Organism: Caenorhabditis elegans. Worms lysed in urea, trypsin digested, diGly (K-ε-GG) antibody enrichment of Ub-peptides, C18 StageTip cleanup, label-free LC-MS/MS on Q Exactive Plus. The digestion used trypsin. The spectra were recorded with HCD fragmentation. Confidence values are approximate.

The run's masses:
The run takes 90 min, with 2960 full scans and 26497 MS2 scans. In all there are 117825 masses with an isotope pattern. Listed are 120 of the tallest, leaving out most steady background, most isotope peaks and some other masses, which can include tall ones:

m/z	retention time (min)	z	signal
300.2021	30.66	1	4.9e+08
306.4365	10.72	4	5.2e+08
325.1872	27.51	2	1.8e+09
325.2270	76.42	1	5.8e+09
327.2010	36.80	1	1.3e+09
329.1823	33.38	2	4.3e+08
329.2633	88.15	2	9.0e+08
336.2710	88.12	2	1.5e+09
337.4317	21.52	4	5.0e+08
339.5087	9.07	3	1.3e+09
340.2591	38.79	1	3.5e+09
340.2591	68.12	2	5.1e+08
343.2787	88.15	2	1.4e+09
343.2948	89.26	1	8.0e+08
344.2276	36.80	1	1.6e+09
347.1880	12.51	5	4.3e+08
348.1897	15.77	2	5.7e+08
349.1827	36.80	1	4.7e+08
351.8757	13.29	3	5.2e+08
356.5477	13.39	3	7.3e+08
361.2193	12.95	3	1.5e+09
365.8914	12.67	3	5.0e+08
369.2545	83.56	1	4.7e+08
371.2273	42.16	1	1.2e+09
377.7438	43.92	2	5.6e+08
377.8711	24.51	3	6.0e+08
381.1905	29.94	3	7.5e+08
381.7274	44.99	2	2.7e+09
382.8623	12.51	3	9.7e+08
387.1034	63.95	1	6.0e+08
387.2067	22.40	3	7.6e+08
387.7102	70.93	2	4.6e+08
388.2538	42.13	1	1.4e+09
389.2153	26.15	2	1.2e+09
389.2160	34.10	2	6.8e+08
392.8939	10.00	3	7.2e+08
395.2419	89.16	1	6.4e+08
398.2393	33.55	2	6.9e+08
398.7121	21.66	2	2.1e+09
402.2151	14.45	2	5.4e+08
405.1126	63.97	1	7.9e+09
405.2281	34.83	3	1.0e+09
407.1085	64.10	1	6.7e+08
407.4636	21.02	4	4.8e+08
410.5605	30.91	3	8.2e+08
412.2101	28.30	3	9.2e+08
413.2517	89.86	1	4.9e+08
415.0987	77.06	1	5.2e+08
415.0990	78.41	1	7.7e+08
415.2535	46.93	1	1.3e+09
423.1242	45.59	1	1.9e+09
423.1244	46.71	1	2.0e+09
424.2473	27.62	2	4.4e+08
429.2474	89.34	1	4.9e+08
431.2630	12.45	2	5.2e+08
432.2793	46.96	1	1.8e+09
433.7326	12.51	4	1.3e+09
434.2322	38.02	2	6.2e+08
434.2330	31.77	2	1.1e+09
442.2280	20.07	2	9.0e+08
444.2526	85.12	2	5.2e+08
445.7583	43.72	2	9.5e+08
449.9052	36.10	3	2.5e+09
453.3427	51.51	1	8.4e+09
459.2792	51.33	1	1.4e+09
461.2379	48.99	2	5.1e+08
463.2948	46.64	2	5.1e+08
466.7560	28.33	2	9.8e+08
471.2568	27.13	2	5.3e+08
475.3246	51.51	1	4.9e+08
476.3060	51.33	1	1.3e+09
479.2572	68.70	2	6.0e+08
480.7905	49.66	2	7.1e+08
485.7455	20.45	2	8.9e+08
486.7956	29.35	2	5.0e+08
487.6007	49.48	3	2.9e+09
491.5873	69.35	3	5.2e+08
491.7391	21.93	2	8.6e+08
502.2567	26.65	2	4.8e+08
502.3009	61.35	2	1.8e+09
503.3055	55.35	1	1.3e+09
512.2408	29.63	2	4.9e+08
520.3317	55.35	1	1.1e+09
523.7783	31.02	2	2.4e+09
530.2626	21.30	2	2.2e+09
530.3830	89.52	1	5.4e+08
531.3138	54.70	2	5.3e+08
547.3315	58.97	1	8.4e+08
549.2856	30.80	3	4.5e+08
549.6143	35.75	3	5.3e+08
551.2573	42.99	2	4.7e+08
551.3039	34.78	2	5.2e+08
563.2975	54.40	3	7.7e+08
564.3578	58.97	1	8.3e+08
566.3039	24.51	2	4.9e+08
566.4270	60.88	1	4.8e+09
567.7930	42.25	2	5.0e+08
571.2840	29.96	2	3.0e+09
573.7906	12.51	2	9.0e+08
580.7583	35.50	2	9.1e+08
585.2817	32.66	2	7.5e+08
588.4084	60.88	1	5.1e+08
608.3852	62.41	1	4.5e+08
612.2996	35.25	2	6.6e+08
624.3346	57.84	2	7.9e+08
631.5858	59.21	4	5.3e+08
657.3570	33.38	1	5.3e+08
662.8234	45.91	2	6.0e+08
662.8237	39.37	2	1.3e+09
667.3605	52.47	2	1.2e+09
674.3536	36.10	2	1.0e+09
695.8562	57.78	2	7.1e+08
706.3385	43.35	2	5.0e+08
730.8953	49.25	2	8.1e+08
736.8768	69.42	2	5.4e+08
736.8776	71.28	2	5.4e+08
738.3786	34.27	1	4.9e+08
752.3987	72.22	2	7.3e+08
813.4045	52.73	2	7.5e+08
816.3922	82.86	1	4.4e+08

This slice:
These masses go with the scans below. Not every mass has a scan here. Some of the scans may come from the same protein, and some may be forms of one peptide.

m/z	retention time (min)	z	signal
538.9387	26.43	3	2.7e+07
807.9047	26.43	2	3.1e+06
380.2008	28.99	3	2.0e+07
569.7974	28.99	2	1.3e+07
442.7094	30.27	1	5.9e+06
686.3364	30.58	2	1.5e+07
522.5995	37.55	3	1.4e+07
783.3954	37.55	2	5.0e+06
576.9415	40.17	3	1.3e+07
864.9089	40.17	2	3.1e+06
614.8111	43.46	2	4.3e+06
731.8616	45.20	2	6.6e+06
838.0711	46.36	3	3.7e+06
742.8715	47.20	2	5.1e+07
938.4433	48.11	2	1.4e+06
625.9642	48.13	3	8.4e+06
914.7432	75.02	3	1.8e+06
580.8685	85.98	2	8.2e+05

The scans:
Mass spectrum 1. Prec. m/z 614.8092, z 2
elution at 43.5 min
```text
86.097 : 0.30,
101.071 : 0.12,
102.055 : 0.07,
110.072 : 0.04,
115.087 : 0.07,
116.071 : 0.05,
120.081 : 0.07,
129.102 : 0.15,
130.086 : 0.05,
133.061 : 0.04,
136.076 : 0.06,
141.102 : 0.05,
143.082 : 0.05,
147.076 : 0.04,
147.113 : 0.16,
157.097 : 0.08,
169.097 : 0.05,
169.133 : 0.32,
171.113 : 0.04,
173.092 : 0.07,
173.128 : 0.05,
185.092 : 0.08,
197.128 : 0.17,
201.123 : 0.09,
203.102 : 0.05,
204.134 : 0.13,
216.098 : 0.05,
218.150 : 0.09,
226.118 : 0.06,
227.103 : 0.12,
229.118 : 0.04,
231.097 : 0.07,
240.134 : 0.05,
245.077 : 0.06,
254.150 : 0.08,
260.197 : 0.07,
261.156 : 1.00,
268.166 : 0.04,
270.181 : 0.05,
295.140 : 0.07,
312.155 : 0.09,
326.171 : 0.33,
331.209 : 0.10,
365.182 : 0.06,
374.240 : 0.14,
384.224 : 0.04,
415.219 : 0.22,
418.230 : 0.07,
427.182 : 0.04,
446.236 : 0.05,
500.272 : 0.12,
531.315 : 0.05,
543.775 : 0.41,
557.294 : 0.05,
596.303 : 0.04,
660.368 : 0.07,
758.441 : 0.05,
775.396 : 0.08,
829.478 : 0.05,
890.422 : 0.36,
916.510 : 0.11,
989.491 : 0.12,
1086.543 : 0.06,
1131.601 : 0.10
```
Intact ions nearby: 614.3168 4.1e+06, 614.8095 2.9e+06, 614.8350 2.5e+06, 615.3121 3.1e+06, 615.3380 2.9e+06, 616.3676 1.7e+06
Leading candidate: AAPVDDTIDVGR [0.90]
Explained peaks: 543.78 is y10^2+ | 890.42 is y8 | 86.10 is L/I immonium | 989.49 is y9 | 331.21 is y3 | 312.16 is PVD internal | 775.40 is y7 | 660.37 is y6 | 115.09 is a2 | 1086.54 is y10 | 446.24 is y4 | 240.13 is b3 | 143.08 is b2 | 427.18 is PVDD internal | 268.17 is APV internal

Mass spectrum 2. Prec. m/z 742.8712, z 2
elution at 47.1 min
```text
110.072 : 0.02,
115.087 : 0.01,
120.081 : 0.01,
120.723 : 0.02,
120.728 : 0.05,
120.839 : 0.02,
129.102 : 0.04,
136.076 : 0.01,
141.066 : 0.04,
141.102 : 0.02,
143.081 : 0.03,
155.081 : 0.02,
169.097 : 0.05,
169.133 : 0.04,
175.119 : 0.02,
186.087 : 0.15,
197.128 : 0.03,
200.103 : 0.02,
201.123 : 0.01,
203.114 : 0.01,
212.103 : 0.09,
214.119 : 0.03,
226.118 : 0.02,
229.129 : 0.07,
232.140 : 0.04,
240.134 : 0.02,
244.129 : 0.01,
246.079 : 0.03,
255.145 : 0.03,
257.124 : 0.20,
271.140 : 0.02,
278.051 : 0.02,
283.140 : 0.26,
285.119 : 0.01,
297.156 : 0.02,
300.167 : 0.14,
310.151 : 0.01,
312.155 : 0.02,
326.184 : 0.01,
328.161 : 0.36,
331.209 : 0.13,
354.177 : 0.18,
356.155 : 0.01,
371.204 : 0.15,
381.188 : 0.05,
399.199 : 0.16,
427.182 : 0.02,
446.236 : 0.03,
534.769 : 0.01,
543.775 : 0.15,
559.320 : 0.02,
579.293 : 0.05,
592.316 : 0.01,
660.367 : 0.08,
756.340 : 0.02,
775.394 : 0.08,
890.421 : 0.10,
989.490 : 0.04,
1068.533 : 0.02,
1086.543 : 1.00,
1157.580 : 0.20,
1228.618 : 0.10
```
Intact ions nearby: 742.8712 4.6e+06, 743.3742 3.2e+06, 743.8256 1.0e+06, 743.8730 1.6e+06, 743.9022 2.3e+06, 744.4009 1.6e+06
Compared with scan 1, the neutral mass is about 256.12 Da heavier. Recurring here: scan 1's y3, y4, y6, y7, y8, y9, y10 and y10^2+. Moved by the same mass: that scan's b2 to 399.20 (b6 here).
Leading candidate: GGAAAAPVDDTIDVGR [0.99]
Explained peaks: 1086.54 is y10 | 328.16 is b5 | 1157.58 is y11 | 257.12 is b4 | 399.20 is b6 | 186.09 is b3 | 543.78 is y10^2+ | 371.20 is a6 | 300.17 is a5 | 331.21 is y3 | 1228.62 is y12 | 890.42 is y8 | 660.37 is y6 | 775.39 is y7 | 229.13 is a4 | 381.19 is b6-H2O | 579.29 is y11^2+ | 169.10 is AP internal | 232.14 is y2 | 989.49 is y9 | 169.13 is PV-CO internal | 446.24 is y4 | 143.08 is AA internal | 214.12 is AAA internal | 197.13 is PV internal | 200.10 is GAA internal | 240.13 is AAP internal | 175.12 is y1 | 141.10 is AP-CO internal | 312.16 is PVD internal | 427.18 is PVDD internal | 559.32 is y5 | 271.14 is GAAA internal | 1068.53 is y10-H2O | 310.15 is b5-H2O | 534.77 is y10-H2O^2+ | 115.09 is AA-CO internal

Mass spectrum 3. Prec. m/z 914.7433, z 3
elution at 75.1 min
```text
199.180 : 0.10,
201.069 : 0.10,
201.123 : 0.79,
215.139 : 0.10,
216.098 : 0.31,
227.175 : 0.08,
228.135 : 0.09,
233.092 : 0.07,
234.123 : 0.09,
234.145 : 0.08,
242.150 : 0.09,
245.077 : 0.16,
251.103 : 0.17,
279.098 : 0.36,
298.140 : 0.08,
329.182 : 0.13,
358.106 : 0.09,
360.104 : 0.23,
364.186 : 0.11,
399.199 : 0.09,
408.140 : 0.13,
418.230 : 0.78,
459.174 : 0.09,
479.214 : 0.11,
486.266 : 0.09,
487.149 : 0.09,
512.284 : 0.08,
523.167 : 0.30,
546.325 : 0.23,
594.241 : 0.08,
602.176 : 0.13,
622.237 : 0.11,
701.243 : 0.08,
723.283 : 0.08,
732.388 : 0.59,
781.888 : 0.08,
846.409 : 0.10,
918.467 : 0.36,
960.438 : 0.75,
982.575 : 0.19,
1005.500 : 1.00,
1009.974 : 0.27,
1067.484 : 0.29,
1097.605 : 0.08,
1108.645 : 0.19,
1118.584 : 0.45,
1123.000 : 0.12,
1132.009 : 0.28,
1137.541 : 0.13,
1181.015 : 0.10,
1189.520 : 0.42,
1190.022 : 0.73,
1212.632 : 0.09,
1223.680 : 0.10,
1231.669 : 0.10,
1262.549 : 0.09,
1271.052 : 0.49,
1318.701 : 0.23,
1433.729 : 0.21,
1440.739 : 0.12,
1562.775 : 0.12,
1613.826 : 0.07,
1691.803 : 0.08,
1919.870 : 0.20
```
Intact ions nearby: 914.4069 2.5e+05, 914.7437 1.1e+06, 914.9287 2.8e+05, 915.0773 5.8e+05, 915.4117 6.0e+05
Leading candidate: SLYDEDVC[Nethylmaleimide]EEDSLISWGEKPSSK as its M+1 isotope [0.99]
Explained peaks: 1005.50 is y9 | 201.12 is b2 | 418.23 is y4 | 960.44 is y16^2+ | 1190.02 is y20^2+ iso1 | 732.39 is y7 | 1271.05 is y21^2+ | 1118.58 is y10 | 1189.52 is y20^2+ | 279.10 is YD internal | 918.47 is y8 | 523.17 is YDED internal | 1067.48 is y18^2+ | 1132.01 is y19^2+ | 1009.97 is y17^2+ | 1318.70 is y12 | 360.10 is DED internal | 546.33 is y5 | 1433.73 is y13 | 1919.87 is y16 | 251.10 is YD-CO internal | 245.08 is DE internal | 329.18 is y6-H2O^2+ | 408.14 is YDE internal | 602.18 is C[Nethylmaleimide]EED internal | 1562.78 is y14 | 1123.00 is y19-H2O^2+ | 479.21 is b4 | 364.19 is b3 | 1181.02 is y20-NH3^2+ | 199.18 is LI-CO internal | 1231.67 is y11 | 846.41 is y15^2+ | 487.15 is C[Nethylmaleimide]EE internal | 459.17 is DEDV internal | 358.11 is C[Nethylmaleimide]E internal | 1262.55 is y21-NH3^2+ | 227.18 is LI internal | 781.89 is y14^2+ | 723.28 is b6 | 1691.80 is y15 | 234.15 is y2

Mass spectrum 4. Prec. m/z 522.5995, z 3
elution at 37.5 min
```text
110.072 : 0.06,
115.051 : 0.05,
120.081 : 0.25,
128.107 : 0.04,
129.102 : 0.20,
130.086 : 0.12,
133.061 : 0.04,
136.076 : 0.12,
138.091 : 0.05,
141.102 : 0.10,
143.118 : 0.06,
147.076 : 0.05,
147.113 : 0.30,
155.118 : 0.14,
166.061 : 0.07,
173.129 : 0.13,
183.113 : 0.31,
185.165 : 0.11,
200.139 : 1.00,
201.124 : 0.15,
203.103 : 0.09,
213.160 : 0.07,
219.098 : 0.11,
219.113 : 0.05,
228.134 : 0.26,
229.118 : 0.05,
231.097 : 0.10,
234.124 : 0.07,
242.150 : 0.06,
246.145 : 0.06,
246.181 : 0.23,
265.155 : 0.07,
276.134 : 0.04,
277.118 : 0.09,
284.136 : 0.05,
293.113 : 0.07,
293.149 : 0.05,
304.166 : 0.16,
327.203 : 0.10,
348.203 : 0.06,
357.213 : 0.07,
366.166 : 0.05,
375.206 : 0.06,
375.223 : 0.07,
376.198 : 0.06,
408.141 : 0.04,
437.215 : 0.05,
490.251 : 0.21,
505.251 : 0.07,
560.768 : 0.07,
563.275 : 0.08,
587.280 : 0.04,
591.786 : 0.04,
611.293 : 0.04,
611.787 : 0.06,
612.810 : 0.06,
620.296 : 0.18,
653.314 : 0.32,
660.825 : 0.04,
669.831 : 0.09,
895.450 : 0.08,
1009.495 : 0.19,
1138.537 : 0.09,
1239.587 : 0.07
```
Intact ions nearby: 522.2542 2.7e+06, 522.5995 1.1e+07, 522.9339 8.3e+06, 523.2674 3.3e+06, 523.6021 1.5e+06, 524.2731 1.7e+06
Leading candidate: NLVTENK[GG]YDEVK [0.99]
Explained peaks: 200.14 is a2 | 653.31 is y5 | 183.11 is VT-H2O internal | 147.11 is y1 | 228.13 is b2 | 246.18 is y2 | 490.25 is y4 | 129.10 is y1-H2O | 1009.50 is y7 | 620.30 is y9^2+ | 201.12 is VT internal | 173.13 is VT-CO internal | 130.09 is y1-NH3 | 136.08 is Y immonium | 185.17 is LV-CO internal | 231.10 is TE internal | 327.20 is b3 | 1138.54 is y8 | 669.83 is y10^2+ | 203.10 is TE-CO internal | 895.45 is y6 | 560.77 is y8-H2O^2+ | 357.21 is y3-H2O | 1239.59 is y9 | 213.16 is LV internal | 505.25 is y7^2+ | 375.22 is y3 | 611.79 is y9-NH3^2+ | 229.12 is EV internal | 611.29 is y9-H2O^2+ | 408.14 is YDE internal | 660.83 is y10-H2O^2+ | 587.28 is b9-H2O^2+

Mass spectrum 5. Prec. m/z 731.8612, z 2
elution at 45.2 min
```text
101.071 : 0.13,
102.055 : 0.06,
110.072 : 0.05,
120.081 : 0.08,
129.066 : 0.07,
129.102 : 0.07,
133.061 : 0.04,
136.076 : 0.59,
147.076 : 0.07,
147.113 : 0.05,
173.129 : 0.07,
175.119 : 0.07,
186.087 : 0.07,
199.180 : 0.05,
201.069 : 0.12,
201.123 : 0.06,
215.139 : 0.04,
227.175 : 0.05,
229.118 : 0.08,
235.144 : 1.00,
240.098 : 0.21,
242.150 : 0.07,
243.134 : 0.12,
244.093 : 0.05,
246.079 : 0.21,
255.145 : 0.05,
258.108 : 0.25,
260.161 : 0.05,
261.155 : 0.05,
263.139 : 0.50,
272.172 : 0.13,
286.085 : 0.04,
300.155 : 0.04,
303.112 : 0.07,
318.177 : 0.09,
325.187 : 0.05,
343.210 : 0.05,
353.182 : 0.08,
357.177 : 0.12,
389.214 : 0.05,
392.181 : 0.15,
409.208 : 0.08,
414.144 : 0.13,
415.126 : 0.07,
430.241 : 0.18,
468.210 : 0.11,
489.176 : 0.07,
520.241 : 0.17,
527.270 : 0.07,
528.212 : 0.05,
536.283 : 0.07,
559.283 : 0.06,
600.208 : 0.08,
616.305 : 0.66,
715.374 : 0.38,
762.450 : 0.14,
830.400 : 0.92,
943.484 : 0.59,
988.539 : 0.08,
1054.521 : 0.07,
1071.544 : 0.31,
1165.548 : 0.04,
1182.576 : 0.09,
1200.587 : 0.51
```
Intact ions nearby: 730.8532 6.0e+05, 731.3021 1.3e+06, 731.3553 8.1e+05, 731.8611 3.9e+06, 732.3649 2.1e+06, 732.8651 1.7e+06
Leading candidate: YVEQIDVGESAPR [0.99]
Explained peaks: 235.14 is a2 | 830.40 is y8 | 616.31 is y6 | 943.48 is y9 | 136.08 is Y immonium | 1200.59 is y11 | 263.14 is b2 | 715.37 is y7 | 1071.54 is y10 | 258.11 is EQ internal | 240.10 is EQ-H2O internal | 430.24 is y4 | 520.24 is b4 | 392.18 is b3 | 101.07 is Q immonium | 272.17 is y2 | 357.18 is VEQ internal | 1182.58 is y11-H2O | 229.12 is VE internal | 1054.52 is y10-NH3 | 175.12 is y1 | 242.15 is QI internal | 527.27 is y10-H2O^2+ | 102.06 is E immonium | 201.12 is VE-CO internal | 559.28 is y5 | 343.21 is y3 | 255.15 is y2-NH3

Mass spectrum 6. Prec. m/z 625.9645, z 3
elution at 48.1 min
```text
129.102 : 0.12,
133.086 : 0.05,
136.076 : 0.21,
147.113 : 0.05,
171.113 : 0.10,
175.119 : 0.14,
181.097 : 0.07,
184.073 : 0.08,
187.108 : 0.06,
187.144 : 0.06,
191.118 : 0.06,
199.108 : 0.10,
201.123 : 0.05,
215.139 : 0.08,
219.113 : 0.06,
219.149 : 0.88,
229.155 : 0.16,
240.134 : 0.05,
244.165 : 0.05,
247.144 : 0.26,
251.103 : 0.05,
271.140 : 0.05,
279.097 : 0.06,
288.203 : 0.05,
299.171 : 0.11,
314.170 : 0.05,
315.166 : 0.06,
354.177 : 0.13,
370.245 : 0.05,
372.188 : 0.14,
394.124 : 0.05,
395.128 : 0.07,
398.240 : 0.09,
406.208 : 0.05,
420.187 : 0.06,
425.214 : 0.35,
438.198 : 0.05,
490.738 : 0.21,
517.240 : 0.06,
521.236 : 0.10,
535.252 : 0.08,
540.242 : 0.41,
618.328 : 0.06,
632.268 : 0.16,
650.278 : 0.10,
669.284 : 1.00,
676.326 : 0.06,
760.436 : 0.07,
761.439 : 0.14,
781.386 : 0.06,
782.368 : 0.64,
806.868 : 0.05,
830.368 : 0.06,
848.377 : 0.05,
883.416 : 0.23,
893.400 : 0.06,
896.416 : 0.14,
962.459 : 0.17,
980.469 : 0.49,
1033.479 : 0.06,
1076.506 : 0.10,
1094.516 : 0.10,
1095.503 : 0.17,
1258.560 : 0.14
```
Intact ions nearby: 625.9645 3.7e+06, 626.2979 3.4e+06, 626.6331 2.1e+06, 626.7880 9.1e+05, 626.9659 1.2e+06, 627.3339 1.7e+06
Leading candidate: FVEK[GG]YDPTIEDSYR [0.99]
Explained peaks: 669.28 is y5 | 219.15 is a2 | 782.37 is y6 | 980.47 is y8 | 540.24 is y4 | 425.21 is y3 | 247.14 is b2 | 883.42 is y7 | 136.08 is Y immonium | 490.74 is y8^2+ | 962.46 is y8-H2O | 1095.50 is y9 | 175.12 is y1 | 896.42 is b6 | 372.19 is EK[GG] internal | 1258.56 is y10 | 354.18 is EK[GG]-H2O internal | 171.11 is PT-CO internal | 650.28 is EK[GG]YD internal | 521.24 is K[GG]YD internal | 199.11 is PT internal | 1094.52 is b8 | 1076.51 is b8-H2O | 535.25 is EK[GG]Y internal | 215.14 is TI internal | 181.10 is PT-H2O internal | 618.33 is b4 | 517.24 is EK[GG]Y-H2O internal | 279.10 is YD internal | 187.14 is TI-CO internal | 781.39 is b5 | 406.21 is K[GG]Y internal | 251.10 is SY internal

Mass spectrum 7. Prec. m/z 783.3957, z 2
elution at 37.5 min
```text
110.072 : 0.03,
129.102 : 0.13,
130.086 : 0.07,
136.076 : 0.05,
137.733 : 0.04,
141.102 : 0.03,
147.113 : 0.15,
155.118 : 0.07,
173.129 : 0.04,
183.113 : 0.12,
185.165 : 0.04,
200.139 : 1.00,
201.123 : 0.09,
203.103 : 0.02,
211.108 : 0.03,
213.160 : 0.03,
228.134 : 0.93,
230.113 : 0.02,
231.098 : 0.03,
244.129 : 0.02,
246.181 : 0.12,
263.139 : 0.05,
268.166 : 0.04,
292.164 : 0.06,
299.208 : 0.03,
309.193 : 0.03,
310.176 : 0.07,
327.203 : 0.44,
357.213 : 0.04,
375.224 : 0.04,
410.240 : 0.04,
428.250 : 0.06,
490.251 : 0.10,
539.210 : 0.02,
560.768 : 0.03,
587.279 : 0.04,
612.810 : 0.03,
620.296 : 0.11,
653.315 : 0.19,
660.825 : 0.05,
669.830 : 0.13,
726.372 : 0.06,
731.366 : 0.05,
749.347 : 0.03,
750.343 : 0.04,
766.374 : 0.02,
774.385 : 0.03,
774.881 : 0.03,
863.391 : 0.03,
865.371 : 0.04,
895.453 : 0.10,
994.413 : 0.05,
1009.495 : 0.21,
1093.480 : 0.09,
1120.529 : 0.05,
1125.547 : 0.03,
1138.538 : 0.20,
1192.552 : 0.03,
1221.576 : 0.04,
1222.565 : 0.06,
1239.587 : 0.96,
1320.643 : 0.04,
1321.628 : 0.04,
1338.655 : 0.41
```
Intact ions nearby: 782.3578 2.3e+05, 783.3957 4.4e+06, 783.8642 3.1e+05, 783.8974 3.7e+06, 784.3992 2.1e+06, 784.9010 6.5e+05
Same neutral mass as scan 4, at another charge and at about the same time. The peaks in common include scan 4's y4, y5, y6, y7, y8, y9, y9^2+ and y10^2+.
Leading candidate: NLVTENK[GG]YDEVK [0.99]
Explained peaks: 200.14 is a2 | 1239.59 is y9 | 228.13 is b2 | 327.20 is b3 | 1338.66 is y10 | 1009.50 is y7 | 1138.54 is y8 | 653.32 is y5 | 147.11 is y1 | 129.10 is y1-H2O | 669.83 is y10^2+ | 183.11 is VT-H2O internal | 246.18 is y2 | 620.30 is y9^2+ | 490.25 is y4 | 895.45 is y6 | 201.12 is VT internal | 130.09 is y1-NH3 | 310.18 is b3-NH3 | 1222.57 is y9-NH3 | 428.25 is b4 | 726.37 is y11^2+ | 136.08 is Y immonium | 660.83 is y10-H2O^2+ | 1120.53 is y8-H2O | 375.22 is y3 | 1320.64 is y10-H2O | 410.24 is b4-H2O | 185.17 is LV-CO internal | 1321.63 is y10-NH3 | 357.21 is y3-H2O | 587.28 is b9-H2O^2+ | 173.13 is VT-CO internal | 1221.58 is y9-H2O | 211.11 is b2-NH3 | 309.19 is b3-H2O | 299.21 is a3 | 560.77 is y8-H2O^2+ | 774.88 is prec-NH3^2+ | 231.10 is TE internal | 213.16 is LV internal | 774.39 is prec-H2O^2+ | 203.10 is TE-CO internal

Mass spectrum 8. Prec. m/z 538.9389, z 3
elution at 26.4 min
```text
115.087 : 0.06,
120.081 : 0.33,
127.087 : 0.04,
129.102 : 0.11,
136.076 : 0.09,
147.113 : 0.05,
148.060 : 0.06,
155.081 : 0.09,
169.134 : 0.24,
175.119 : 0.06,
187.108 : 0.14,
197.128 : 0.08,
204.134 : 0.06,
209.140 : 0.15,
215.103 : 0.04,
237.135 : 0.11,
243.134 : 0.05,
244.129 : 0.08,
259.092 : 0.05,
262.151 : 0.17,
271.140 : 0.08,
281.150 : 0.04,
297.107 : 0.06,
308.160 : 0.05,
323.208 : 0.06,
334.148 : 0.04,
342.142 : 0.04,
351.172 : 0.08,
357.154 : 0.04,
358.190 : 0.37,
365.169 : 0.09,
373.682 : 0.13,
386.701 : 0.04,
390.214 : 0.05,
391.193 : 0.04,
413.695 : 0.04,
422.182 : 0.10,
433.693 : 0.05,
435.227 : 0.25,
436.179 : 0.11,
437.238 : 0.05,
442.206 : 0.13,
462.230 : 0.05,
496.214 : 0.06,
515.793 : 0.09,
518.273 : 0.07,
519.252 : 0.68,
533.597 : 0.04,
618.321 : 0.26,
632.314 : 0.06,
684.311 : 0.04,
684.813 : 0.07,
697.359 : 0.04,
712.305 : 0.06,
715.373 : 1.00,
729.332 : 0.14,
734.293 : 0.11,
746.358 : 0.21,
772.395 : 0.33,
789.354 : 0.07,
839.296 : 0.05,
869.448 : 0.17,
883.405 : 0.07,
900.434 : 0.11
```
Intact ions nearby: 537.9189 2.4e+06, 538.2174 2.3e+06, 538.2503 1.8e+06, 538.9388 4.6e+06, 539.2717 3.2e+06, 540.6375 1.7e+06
Leading candidate: FK[GG]QNNPGPVGAESR [0.99]
Explained peaks: 715.37 is y7 | 519.25 is y5 | 358.19 is y7^2+ | 120.08 is F immonium | 772.40 is y8 | 618.32 is y6 | 435.23 is y9^2+ | 169.13 is PV-CO internal | 746.36 is b5 | 262.15 is y2 | 869.45 is y9 | 729.33 is b5-NH3 | 442.21 is b7-NH3^2+ | 373.68 is b5^2+ | 900.43 is b7 | 365.17 is b5-NH3^2+ | 155.08 is PG internal | 197.13 is PV internal | 518.27 is b3 | 883.41 is b7-NH3 | 175.12 is y1 | 632.31 is b4 | 462.23 is y4 | 390.21 is b2 | 413.70 is b6-NH3^2+ | 127.09 is PG-CO internal | 386.70 is y8^2+ | 697.36 is y7-H2O | 357.15 is QNN internal | 391.19 is y3

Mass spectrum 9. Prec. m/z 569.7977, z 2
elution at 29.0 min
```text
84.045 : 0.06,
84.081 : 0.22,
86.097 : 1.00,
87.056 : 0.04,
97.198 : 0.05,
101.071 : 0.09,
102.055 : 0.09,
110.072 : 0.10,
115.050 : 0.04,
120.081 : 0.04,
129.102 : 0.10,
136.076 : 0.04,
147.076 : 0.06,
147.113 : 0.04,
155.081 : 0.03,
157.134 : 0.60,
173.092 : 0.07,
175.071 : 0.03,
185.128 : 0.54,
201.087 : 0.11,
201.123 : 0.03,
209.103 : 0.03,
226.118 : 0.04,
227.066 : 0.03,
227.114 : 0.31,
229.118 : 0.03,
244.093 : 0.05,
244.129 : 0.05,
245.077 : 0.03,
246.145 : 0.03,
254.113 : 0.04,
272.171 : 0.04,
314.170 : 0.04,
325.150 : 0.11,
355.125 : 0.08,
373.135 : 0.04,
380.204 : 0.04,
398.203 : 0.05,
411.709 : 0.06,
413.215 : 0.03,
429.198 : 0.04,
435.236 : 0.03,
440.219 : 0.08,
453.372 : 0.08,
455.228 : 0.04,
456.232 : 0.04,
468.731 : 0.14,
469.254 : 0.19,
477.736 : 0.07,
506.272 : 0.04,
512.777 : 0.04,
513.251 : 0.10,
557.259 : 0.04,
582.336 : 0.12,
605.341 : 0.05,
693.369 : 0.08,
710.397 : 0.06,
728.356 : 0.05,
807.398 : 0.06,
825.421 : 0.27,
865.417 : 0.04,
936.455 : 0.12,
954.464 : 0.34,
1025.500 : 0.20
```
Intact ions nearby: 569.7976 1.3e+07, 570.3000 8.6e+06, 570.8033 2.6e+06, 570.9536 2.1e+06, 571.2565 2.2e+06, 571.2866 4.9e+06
Leading candidate: LAEDQLK[GG]HA [0.99]
Explained peaks: 86.10 is L/I immonium | 157.13 is a2 | 185.13 is b2 | 954.46 is y7 | 227.11 is y2 | 825.42 is y6 | 1025.50 is y8 | 469.25 is y3 | 468.73 is y7-H2O^2+ | 936.46 is y7-H2O | 582.34 is y4 | 201.09 is AE internal | 513.25 is y8^2+ | 110.07 is H immonium | 102.06 is E immonium | 101.07 is Q immonium | 355.13 is EDQ-H2O internal | 693.37 is y5-NH3 | 173.09 is AE-CO internal | 477.74 is y7^2+ | 710.40 is y5 | 84.05 is E-H2O immonium | 244.09 is DQ internal | 373.14 is EDQ internal | 314.17 is b3 | 557.26 is b5 | 429.20 is b4 | 380.20 is K[GG]H internal | 227.07 is ED-H2O internal | 413.22 is y6^2+ | 245.08 is ED internal | 209.10 is y2-H2O

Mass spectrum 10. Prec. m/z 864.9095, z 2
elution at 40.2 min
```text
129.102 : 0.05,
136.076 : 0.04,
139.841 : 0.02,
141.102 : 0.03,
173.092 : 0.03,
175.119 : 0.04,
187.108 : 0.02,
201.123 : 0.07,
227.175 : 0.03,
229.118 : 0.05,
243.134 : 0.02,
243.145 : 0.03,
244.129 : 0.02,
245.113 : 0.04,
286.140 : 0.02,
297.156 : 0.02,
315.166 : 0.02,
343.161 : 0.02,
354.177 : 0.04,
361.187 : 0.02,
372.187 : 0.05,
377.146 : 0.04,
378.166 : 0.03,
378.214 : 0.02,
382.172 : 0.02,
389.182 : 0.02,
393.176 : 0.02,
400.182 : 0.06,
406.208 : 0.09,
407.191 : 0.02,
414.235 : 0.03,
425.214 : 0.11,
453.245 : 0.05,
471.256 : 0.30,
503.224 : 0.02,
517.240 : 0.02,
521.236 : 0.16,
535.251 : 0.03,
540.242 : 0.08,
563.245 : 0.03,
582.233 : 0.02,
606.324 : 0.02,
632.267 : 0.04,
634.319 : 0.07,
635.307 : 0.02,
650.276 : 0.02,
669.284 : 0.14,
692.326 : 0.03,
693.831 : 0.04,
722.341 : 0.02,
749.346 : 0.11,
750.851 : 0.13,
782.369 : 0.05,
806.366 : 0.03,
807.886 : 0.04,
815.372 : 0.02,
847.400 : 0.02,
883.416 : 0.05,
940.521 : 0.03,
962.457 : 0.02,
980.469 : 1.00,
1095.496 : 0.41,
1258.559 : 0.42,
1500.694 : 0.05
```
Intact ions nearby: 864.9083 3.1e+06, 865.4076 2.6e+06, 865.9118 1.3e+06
Against scan 6, this peptide measures about 147.07 Da lighter. Recurring here: scan 6's y3, y4, y5, y6, y7, y8, y9 and y10. Moved by the same mass: scan 6's b4 to 471.26 (b3 here), b5 to 634.32 (b4 here), b6 to 749.35 (b5 here).
Leading candidate: VEK[GG]YDPTIEDSYR [0.99]
Explained peaks: 980.47 is y8 | 1258.56 is y10 | 1095.50 is y9 | 471.26 is b3 | 521.24 is K[GG]YD internal | 669.28 is y5 | 750.85 is y11^2+ | 425.21 is y3 | 749.35 is b5 | 406.21 is K[GG]Y internal | 540.24 is y4 | 201.12 is a2 | 634.32 is b4 | 372.19 is EK[GG] internal | 782.37 is y6 | 229.12 is b2 | 1500.69 is y11 | 883.42 is y7 | 453.25 is b3-H2O | 354.18 is EK[GG]-H2O internal | 175.12 is y1 | 136.08 is Y immonium | 806.37 is y12-H2O^2+ | 535.25 is EK[GG]Y internal | 962.46 is y8-H2O | 378.21 is K[GG]Y-CO internal | 517.24 is EK[GG]Y-H2O internal | 650.28 is EK[GG]YD internal | 606.32 is a4 | 815.37 is y12^2+ | 243.13 is IE internal

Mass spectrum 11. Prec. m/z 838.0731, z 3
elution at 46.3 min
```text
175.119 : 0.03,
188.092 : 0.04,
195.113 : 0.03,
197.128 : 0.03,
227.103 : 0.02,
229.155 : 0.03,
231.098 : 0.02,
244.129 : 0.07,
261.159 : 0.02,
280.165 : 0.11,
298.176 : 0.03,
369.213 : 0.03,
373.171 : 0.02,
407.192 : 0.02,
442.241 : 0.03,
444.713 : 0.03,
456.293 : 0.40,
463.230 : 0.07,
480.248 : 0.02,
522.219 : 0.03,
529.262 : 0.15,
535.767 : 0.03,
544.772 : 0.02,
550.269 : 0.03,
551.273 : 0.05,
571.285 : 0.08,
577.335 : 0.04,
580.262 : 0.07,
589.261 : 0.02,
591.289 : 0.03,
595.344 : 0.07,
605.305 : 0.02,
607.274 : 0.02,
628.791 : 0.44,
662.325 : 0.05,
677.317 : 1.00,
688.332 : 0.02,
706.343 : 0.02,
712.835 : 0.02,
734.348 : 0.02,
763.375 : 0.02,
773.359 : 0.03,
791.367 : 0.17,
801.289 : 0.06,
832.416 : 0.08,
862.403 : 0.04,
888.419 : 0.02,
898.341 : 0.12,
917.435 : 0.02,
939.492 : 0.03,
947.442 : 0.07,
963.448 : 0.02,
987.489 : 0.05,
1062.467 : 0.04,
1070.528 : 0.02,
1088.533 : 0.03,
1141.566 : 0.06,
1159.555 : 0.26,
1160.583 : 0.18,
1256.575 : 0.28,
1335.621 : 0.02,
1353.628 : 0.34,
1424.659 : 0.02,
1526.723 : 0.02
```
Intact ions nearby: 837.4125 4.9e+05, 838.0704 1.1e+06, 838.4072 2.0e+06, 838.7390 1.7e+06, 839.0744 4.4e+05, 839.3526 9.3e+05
Leading candidate: GYK[GG]GAAEPVTAPPPDDSSSDPLAR [0.99]
Explained peaks: 677.32 is y13^2+ | 628.79 is y12^2+ | 456.29 is y4 | 1353.63 is y13 | 1256.58 is y12 | 791.37 is b7 | 280.17 is PVT-H2O internal | 832.42 is y8 | 571.29 is b11-H2O^2+ | 463.23 is b3 | 580.26 is y11^2+ | 947.44 is y9 | 1141.57 is b11-H2O | 987.49 is b9 | 662.33 is b6 | 1062.47 is y10 | 535.77 is b10-H2O^2+ | 591.29 is b5 | 522.22 is PPPDD internal | 197.13 is PV internal | 773.36 is b7-H2O | 1088.53 is b10 | 369.21 is PVTA internal | 195.11 is PP internal | 298.18 is PVT internal | 175.12 is y1 | 444.71 is b8^2+ | 442.24 is K[GG]GAA internal | 1070.53 is b10-H2O | 407.19 is PPPD internal | 544.77 is b10^2+ | 888.42 is b8 | 763.38 is a7 | 712.84 is y14^2+ | 1424.66 is y14 | 1335.62 is y13-H2O | 227.10 is EP internal | 917.44 is y18-NH3^2+

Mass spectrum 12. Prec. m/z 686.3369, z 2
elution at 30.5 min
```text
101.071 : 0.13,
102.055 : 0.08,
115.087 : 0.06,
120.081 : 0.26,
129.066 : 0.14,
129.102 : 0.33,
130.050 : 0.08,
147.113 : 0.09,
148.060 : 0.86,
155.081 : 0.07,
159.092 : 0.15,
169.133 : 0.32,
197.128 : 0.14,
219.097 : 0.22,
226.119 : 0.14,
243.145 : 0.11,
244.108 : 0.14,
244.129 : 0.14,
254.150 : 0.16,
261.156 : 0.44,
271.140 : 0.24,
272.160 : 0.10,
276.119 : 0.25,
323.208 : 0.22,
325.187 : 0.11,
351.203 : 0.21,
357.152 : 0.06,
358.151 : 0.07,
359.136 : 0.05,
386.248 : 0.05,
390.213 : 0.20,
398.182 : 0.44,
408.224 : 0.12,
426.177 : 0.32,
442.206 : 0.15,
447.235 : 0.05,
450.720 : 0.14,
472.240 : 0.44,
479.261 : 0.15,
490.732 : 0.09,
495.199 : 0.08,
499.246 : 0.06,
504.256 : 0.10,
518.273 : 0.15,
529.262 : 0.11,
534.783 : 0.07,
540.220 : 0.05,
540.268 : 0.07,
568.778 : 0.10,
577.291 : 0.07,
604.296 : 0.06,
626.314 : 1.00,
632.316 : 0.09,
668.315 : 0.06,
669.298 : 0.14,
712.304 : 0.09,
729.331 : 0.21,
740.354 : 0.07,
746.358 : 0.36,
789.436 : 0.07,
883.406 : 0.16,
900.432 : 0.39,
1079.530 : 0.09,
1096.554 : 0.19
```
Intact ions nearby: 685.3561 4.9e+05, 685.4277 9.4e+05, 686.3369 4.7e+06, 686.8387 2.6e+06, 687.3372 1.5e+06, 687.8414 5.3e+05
Relative to scan 8, the neutral mass is about 243.14 Da lighter. The peaks in common include that scan's b2, b3, b4, b5 and b7. Moved by the same mass: scan 8's y3 to 148.06 (y1 here), y4 to 219.10 (y2 here), y5 to 276.12 (y3 here), y7 to 472.24 (y5 here), y8 to 529.26 (y6 here).
Leading candidate: FK[GG]QNNPGPVGAE [0.98]
Explained peaks: 626.31 is y7 | 148.06 is y1 | 472.24 is y5 | 900.43 is b7 | 746.36 is b5 | 169.13 is PV-CO internal | 120.08 is F immonium | 276.12 is y3 | 219.10 is y2 | 351.20 is PGPV internal | 729.33 is b5-NH3 | 390.21 is b2 | 1096.55 is b9 | 254.15 is GPV internal | 883.41 is b7-NH3 | 518.27 is b3 | 442.21 is b7-NH3^2+ | 479.26 is PGPVGA internal | 450.72 is b7^2+ | 129.07 is GA internal | 197.13 is PV internal | 101.07 is Q immonium | 408.22 is PGPVG internal | 529.26 is y6 | 325.19 is PVGA internal | 568.78 is b10-NH3^2+ | 632.32 is b4 | 1079.53 is b9-NH3 | 490.73 is b8-NH3^2+ | 130.05 is y1-H2O | 102.06 is E immonium | 155.08 is PG internal | 540.27 is b9-NH3^2+ | 577.29 is b10^2+ | 740.35 is y8 | 357.15 is QNN internal | 604.30 is b11-NH3^2+ | 499.25 is b8^2+

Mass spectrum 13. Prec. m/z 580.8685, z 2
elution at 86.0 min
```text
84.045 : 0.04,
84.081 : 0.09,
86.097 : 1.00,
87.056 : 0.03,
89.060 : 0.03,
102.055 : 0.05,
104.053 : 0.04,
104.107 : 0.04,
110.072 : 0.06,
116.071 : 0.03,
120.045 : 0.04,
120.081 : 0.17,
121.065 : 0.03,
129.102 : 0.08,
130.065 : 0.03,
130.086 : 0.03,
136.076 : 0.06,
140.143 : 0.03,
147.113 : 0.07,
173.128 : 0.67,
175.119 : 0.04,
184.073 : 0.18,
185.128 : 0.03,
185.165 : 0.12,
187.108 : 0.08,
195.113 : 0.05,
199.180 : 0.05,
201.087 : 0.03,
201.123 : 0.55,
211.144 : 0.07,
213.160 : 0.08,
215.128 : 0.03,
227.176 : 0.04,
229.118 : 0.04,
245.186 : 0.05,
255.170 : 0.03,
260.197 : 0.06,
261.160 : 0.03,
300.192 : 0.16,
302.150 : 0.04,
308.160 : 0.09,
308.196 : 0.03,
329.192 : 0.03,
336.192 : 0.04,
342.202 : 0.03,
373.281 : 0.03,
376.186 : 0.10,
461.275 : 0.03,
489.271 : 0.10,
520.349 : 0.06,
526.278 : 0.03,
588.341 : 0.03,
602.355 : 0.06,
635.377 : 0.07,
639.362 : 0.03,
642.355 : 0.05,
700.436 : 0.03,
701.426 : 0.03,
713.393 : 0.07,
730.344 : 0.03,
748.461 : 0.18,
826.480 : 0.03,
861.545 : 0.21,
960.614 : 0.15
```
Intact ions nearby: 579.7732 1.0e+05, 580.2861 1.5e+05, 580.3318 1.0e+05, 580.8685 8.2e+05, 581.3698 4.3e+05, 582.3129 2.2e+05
Leading candidate: SLVLLDFLIK [0.99]
Explained peaks: 86.10 is L/I immonium | 173.13 is a2 | 201.12 is b2 | 861.55 is y7 | 748.46 is y6 | 120.08 is F immonium | 300.19 is b3 | 960.61 is y8 | 185.17 is LV-CO internal | 376.19 is LDF internal | 489.27 is LLDF internal | 84.08 is K-NH3 immonium | 129.10 is y1-H2O | 213.16 is LV internal | 635.38 is y5 | 147.11 is y1 | 520.35 is y4 | 260.20 is y2 | 199.18 is LL-CO internal | 227.18 is LL internal | 229.12 is LD internal | 342.20 is LLD internal | 130.09 is y1-NH3 | 373.28 is y3 | 261.16 is FL internal

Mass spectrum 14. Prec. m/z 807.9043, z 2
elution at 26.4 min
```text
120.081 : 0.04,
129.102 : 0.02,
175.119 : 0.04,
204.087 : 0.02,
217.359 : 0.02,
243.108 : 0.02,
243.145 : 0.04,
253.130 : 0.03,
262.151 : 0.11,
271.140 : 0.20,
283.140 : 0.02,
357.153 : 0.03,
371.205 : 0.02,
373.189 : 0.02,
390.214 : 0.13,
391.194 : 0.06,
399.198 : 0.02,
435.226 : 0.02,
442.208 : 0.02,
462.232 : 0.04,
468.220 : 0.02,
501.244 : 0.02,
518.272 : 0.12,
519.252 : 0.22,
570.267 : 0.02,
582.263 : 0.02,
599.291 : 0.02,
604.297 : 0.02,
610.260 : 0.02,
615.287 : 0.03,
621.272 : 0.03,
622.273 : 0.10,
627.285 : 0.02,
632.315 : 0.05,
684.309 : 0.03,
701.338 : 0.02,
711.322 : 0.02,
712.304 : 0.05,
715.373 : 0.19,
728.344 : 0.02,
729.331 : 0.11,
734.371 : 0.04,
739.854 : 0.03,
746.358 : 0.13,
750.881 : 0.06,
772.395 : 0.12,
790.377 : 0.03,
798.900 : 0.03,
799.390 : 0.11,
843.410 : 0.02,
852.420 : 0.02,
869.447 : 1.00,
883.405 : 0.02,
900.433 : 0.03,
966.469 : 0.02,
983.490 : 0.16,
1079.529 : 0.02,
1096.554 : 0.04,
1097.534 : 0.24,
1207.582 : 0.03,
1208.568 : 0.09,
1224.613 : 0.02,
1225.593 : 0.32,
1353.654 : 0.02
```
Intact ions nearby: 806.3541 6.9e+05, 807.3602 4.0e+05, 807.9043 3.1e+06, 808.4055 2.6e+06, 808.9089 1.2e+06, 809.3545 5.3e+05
Same neutral mass as scan 8, at another charge and at about the same time. The peaks in common include scan 8's y2, y3, y4, y5, y7, y8, y9 and y9^2+.
Leading candidate: FK[GG]QNNPGPVGAESR [0.99]
Explained peaks: 869.45 is y9 | 1225.59 is y12 | 1097.53 is y11 | 519.25 is y5 | 715.37 is y7 | 983.49 is y10 | 746.36 is b5 | 390.21 is b2 | 518.27 is b3 | 772.40 is y8 | 799.39 is prec-NH3^2+ | 262.15 is y2 | 729.33 is b5-NH3 | 1208.57 is y12-NH3 | 391.19 is y3 | 632.32 is b4 | 734.37 is y13^2+ | 175.12 is y1 | 1096.55 is b9 | 120.08 is F immonium | 462.23 is y4 | 900.43 is b7 | 357.15 is QNN internal | 798.90 is prec-H2O^2+ | 1207.58 is b11-NH3 | 615.29 is b4-NH3 | 1079.53 is b9-NH3 | 501.24 is b3-NH3 | 883.41 is b7-NH3 | 435.23 is y9^2+ | 373.19 is b2-NH3 | 604.30 is b11-NH3^2+ | 371.21 is K[GG]Q internal | 852.42 is y9-NH3 | 442.21 is b7-NH3^2+ | 599.29 is K[GG]QNN internal | 243.11 is QN internal | 966.47 is y10-NH3 | 843.41 is b6 | 1353.65 is b12 | 728.34 is b5-H2O | 1224.61 is b11

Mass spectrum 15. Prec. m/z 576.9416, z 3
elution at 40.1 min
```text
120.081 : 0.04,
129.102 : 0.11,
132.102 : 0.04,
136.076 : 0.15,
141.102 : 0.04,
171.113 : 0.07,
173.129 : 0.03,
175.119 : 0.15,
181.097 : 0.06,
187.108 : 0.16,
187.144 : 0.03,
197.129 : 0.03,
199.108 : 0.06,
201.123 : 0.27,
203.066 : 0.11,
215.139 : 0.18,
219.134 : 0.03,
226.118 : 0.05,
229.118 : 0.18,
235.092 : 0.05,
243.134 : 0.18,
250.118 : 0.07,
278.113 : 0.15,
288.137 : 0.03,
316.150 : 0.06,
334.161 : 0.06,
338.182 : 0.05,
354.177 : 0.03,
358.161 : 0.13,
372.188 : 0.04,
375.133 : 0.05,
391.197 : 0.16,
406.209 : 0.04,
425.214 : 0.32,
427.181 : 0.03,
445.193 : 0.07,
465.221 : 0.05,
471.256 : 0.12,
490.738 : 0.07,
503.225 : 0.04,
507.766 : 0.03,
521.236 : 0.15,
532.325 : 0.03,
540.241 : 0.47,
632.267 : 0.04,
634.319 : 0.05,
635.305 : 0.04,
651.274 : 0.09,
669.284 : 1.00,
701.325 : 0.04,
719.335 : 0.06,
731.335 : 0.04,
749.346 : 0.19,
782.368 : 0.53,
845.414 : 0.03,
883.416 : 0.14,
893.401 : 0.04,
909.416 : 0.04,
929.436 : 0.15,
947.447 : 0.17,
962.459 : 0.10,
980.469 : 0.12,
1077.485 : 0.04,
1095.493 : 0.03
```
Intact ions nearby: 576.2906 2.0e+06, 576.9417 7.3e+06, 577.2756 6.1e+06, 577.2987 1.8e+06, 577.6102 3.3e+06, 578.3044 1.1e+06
The same neutral mass as scan 10, in a different charge state and at about the same time. Shared peaks include scan 10's y1, y3, y4, y5, y6, y7, y8 and y9.
Leading candidate: VEK[GG]YDPTIEDSYR [0.99]
Explained peaks: 669.28 is y5 | 782.37 is y6 | 540.24 is y4 | 425.21 is y3 | 201.12 is a2 | 749.35 is b5 | 229.12 is b2 | 243.13 is IE internal | 215.14 is TI internal | 947.45 is b7 | 175.12 is y1 | 136.08 is Y immonium | 521.24 is K[GG]YD internal | 929.44 is b7-H2O | 883.42 is y7 | 358.16 is IED internal | 471.26 is b3 | 980.47 is y8 | 203.07 is DS internal | 962.46 is y8-H2O | 651.27 is y5-H2O | 171.11 is PT-CO internal | 490.74 is y8^2+ | 445.19 is IEDS internal | 199.11 is PT internal | 181.10 is PT-H2O internal | 338.18 is y2 | 634.32 is b4 | 465.22 is b7-H2O^2+ | 406.21 is K[GG]Y internal | 731.34 is b5-H2O | 1077.49 is y9-H2O | 372.19 is EK[GG] internal | 1095.49 is y9 | 187.14 is TI-CO internal | 354.18 is EK[GG]-H2O internal | 197.13 is TI-H2O internal

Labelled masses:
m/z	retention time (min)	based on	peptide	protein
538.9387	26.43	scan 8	FK[GG]QNNPGPVGAESR	epn-1
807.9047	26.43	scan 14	FK[GG]QNNPGPVGAESR	epn-1
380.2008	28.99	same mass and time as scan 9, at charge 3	LAEDQLK[GG]HA	allo-1
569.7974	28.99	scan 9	LAEDQLK[GG]HA	allo-1
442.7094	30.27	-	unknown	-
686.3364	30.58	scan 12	FK[GG]QNNPGPVGAE	epn-1
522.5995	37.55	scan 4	NLVTENK[GG]YDEVK	hgrs-1
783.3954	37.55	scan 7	NLVTENK[GG]YDEVK	hgrs-1
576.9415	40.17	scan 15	VEK[GG]YDPTIEDSYR	rap-1
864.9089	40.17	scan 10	VEK[GG]YDPTIEDSYR	rap-1
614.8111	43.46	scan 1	AAPVDDTIDVGR	mars-1
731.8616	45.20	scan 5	YVEQIDVGESAPR	mars-1
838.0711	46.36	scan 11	GYK[GG]GAAEPVTAPPPDDSSSDPLAR	hgrs-1
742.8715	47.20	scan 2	GGAAAAPVDDTIDVGR	mars-1
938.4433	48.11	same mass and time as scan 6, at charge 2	FVEK[GG]YDPTIEDSYR	rap-1
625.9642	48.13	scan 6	FVEK[GG]YDPTIEDSYR	rap-1
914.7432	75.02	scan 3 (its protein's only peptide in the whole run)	SLYDEDVC[Nethylmaleimide]EEDSLISWGEKPSSK as its M+1 isotope	C37C3.2 (rests on one peptide)
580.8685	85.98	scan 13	SLVLLDFLIK	epn-1

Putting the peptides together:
- Scans 1, 2 and 5: 3 peptides of Methionine--tRNA ligase, cytoplasmic (mars-1, Q20970). These scans cover residues 744-759 and 780-792 of its 917 residues.
- Scans 4, 7 and 11: 2 peptides of Hepatocyte growth factor-regulated tyrosine kinase substrate (hgrs-1, Q17796). These scans cover residues 91-102 and 295-318 of its 729 residues.
- Scans 6, 10 and 15: 2 peptides of Ras-related protein Rap-1 (rap-1, Q18246). These scans cover residues 28-41 of its 188 residues.
- Scans 8, 12, 13 and 14: 3 peptides of ENTH domain-containing protein (epn-1, Q9BI71). These scans cover residues 77-86 and 153-166 of its 469 residues.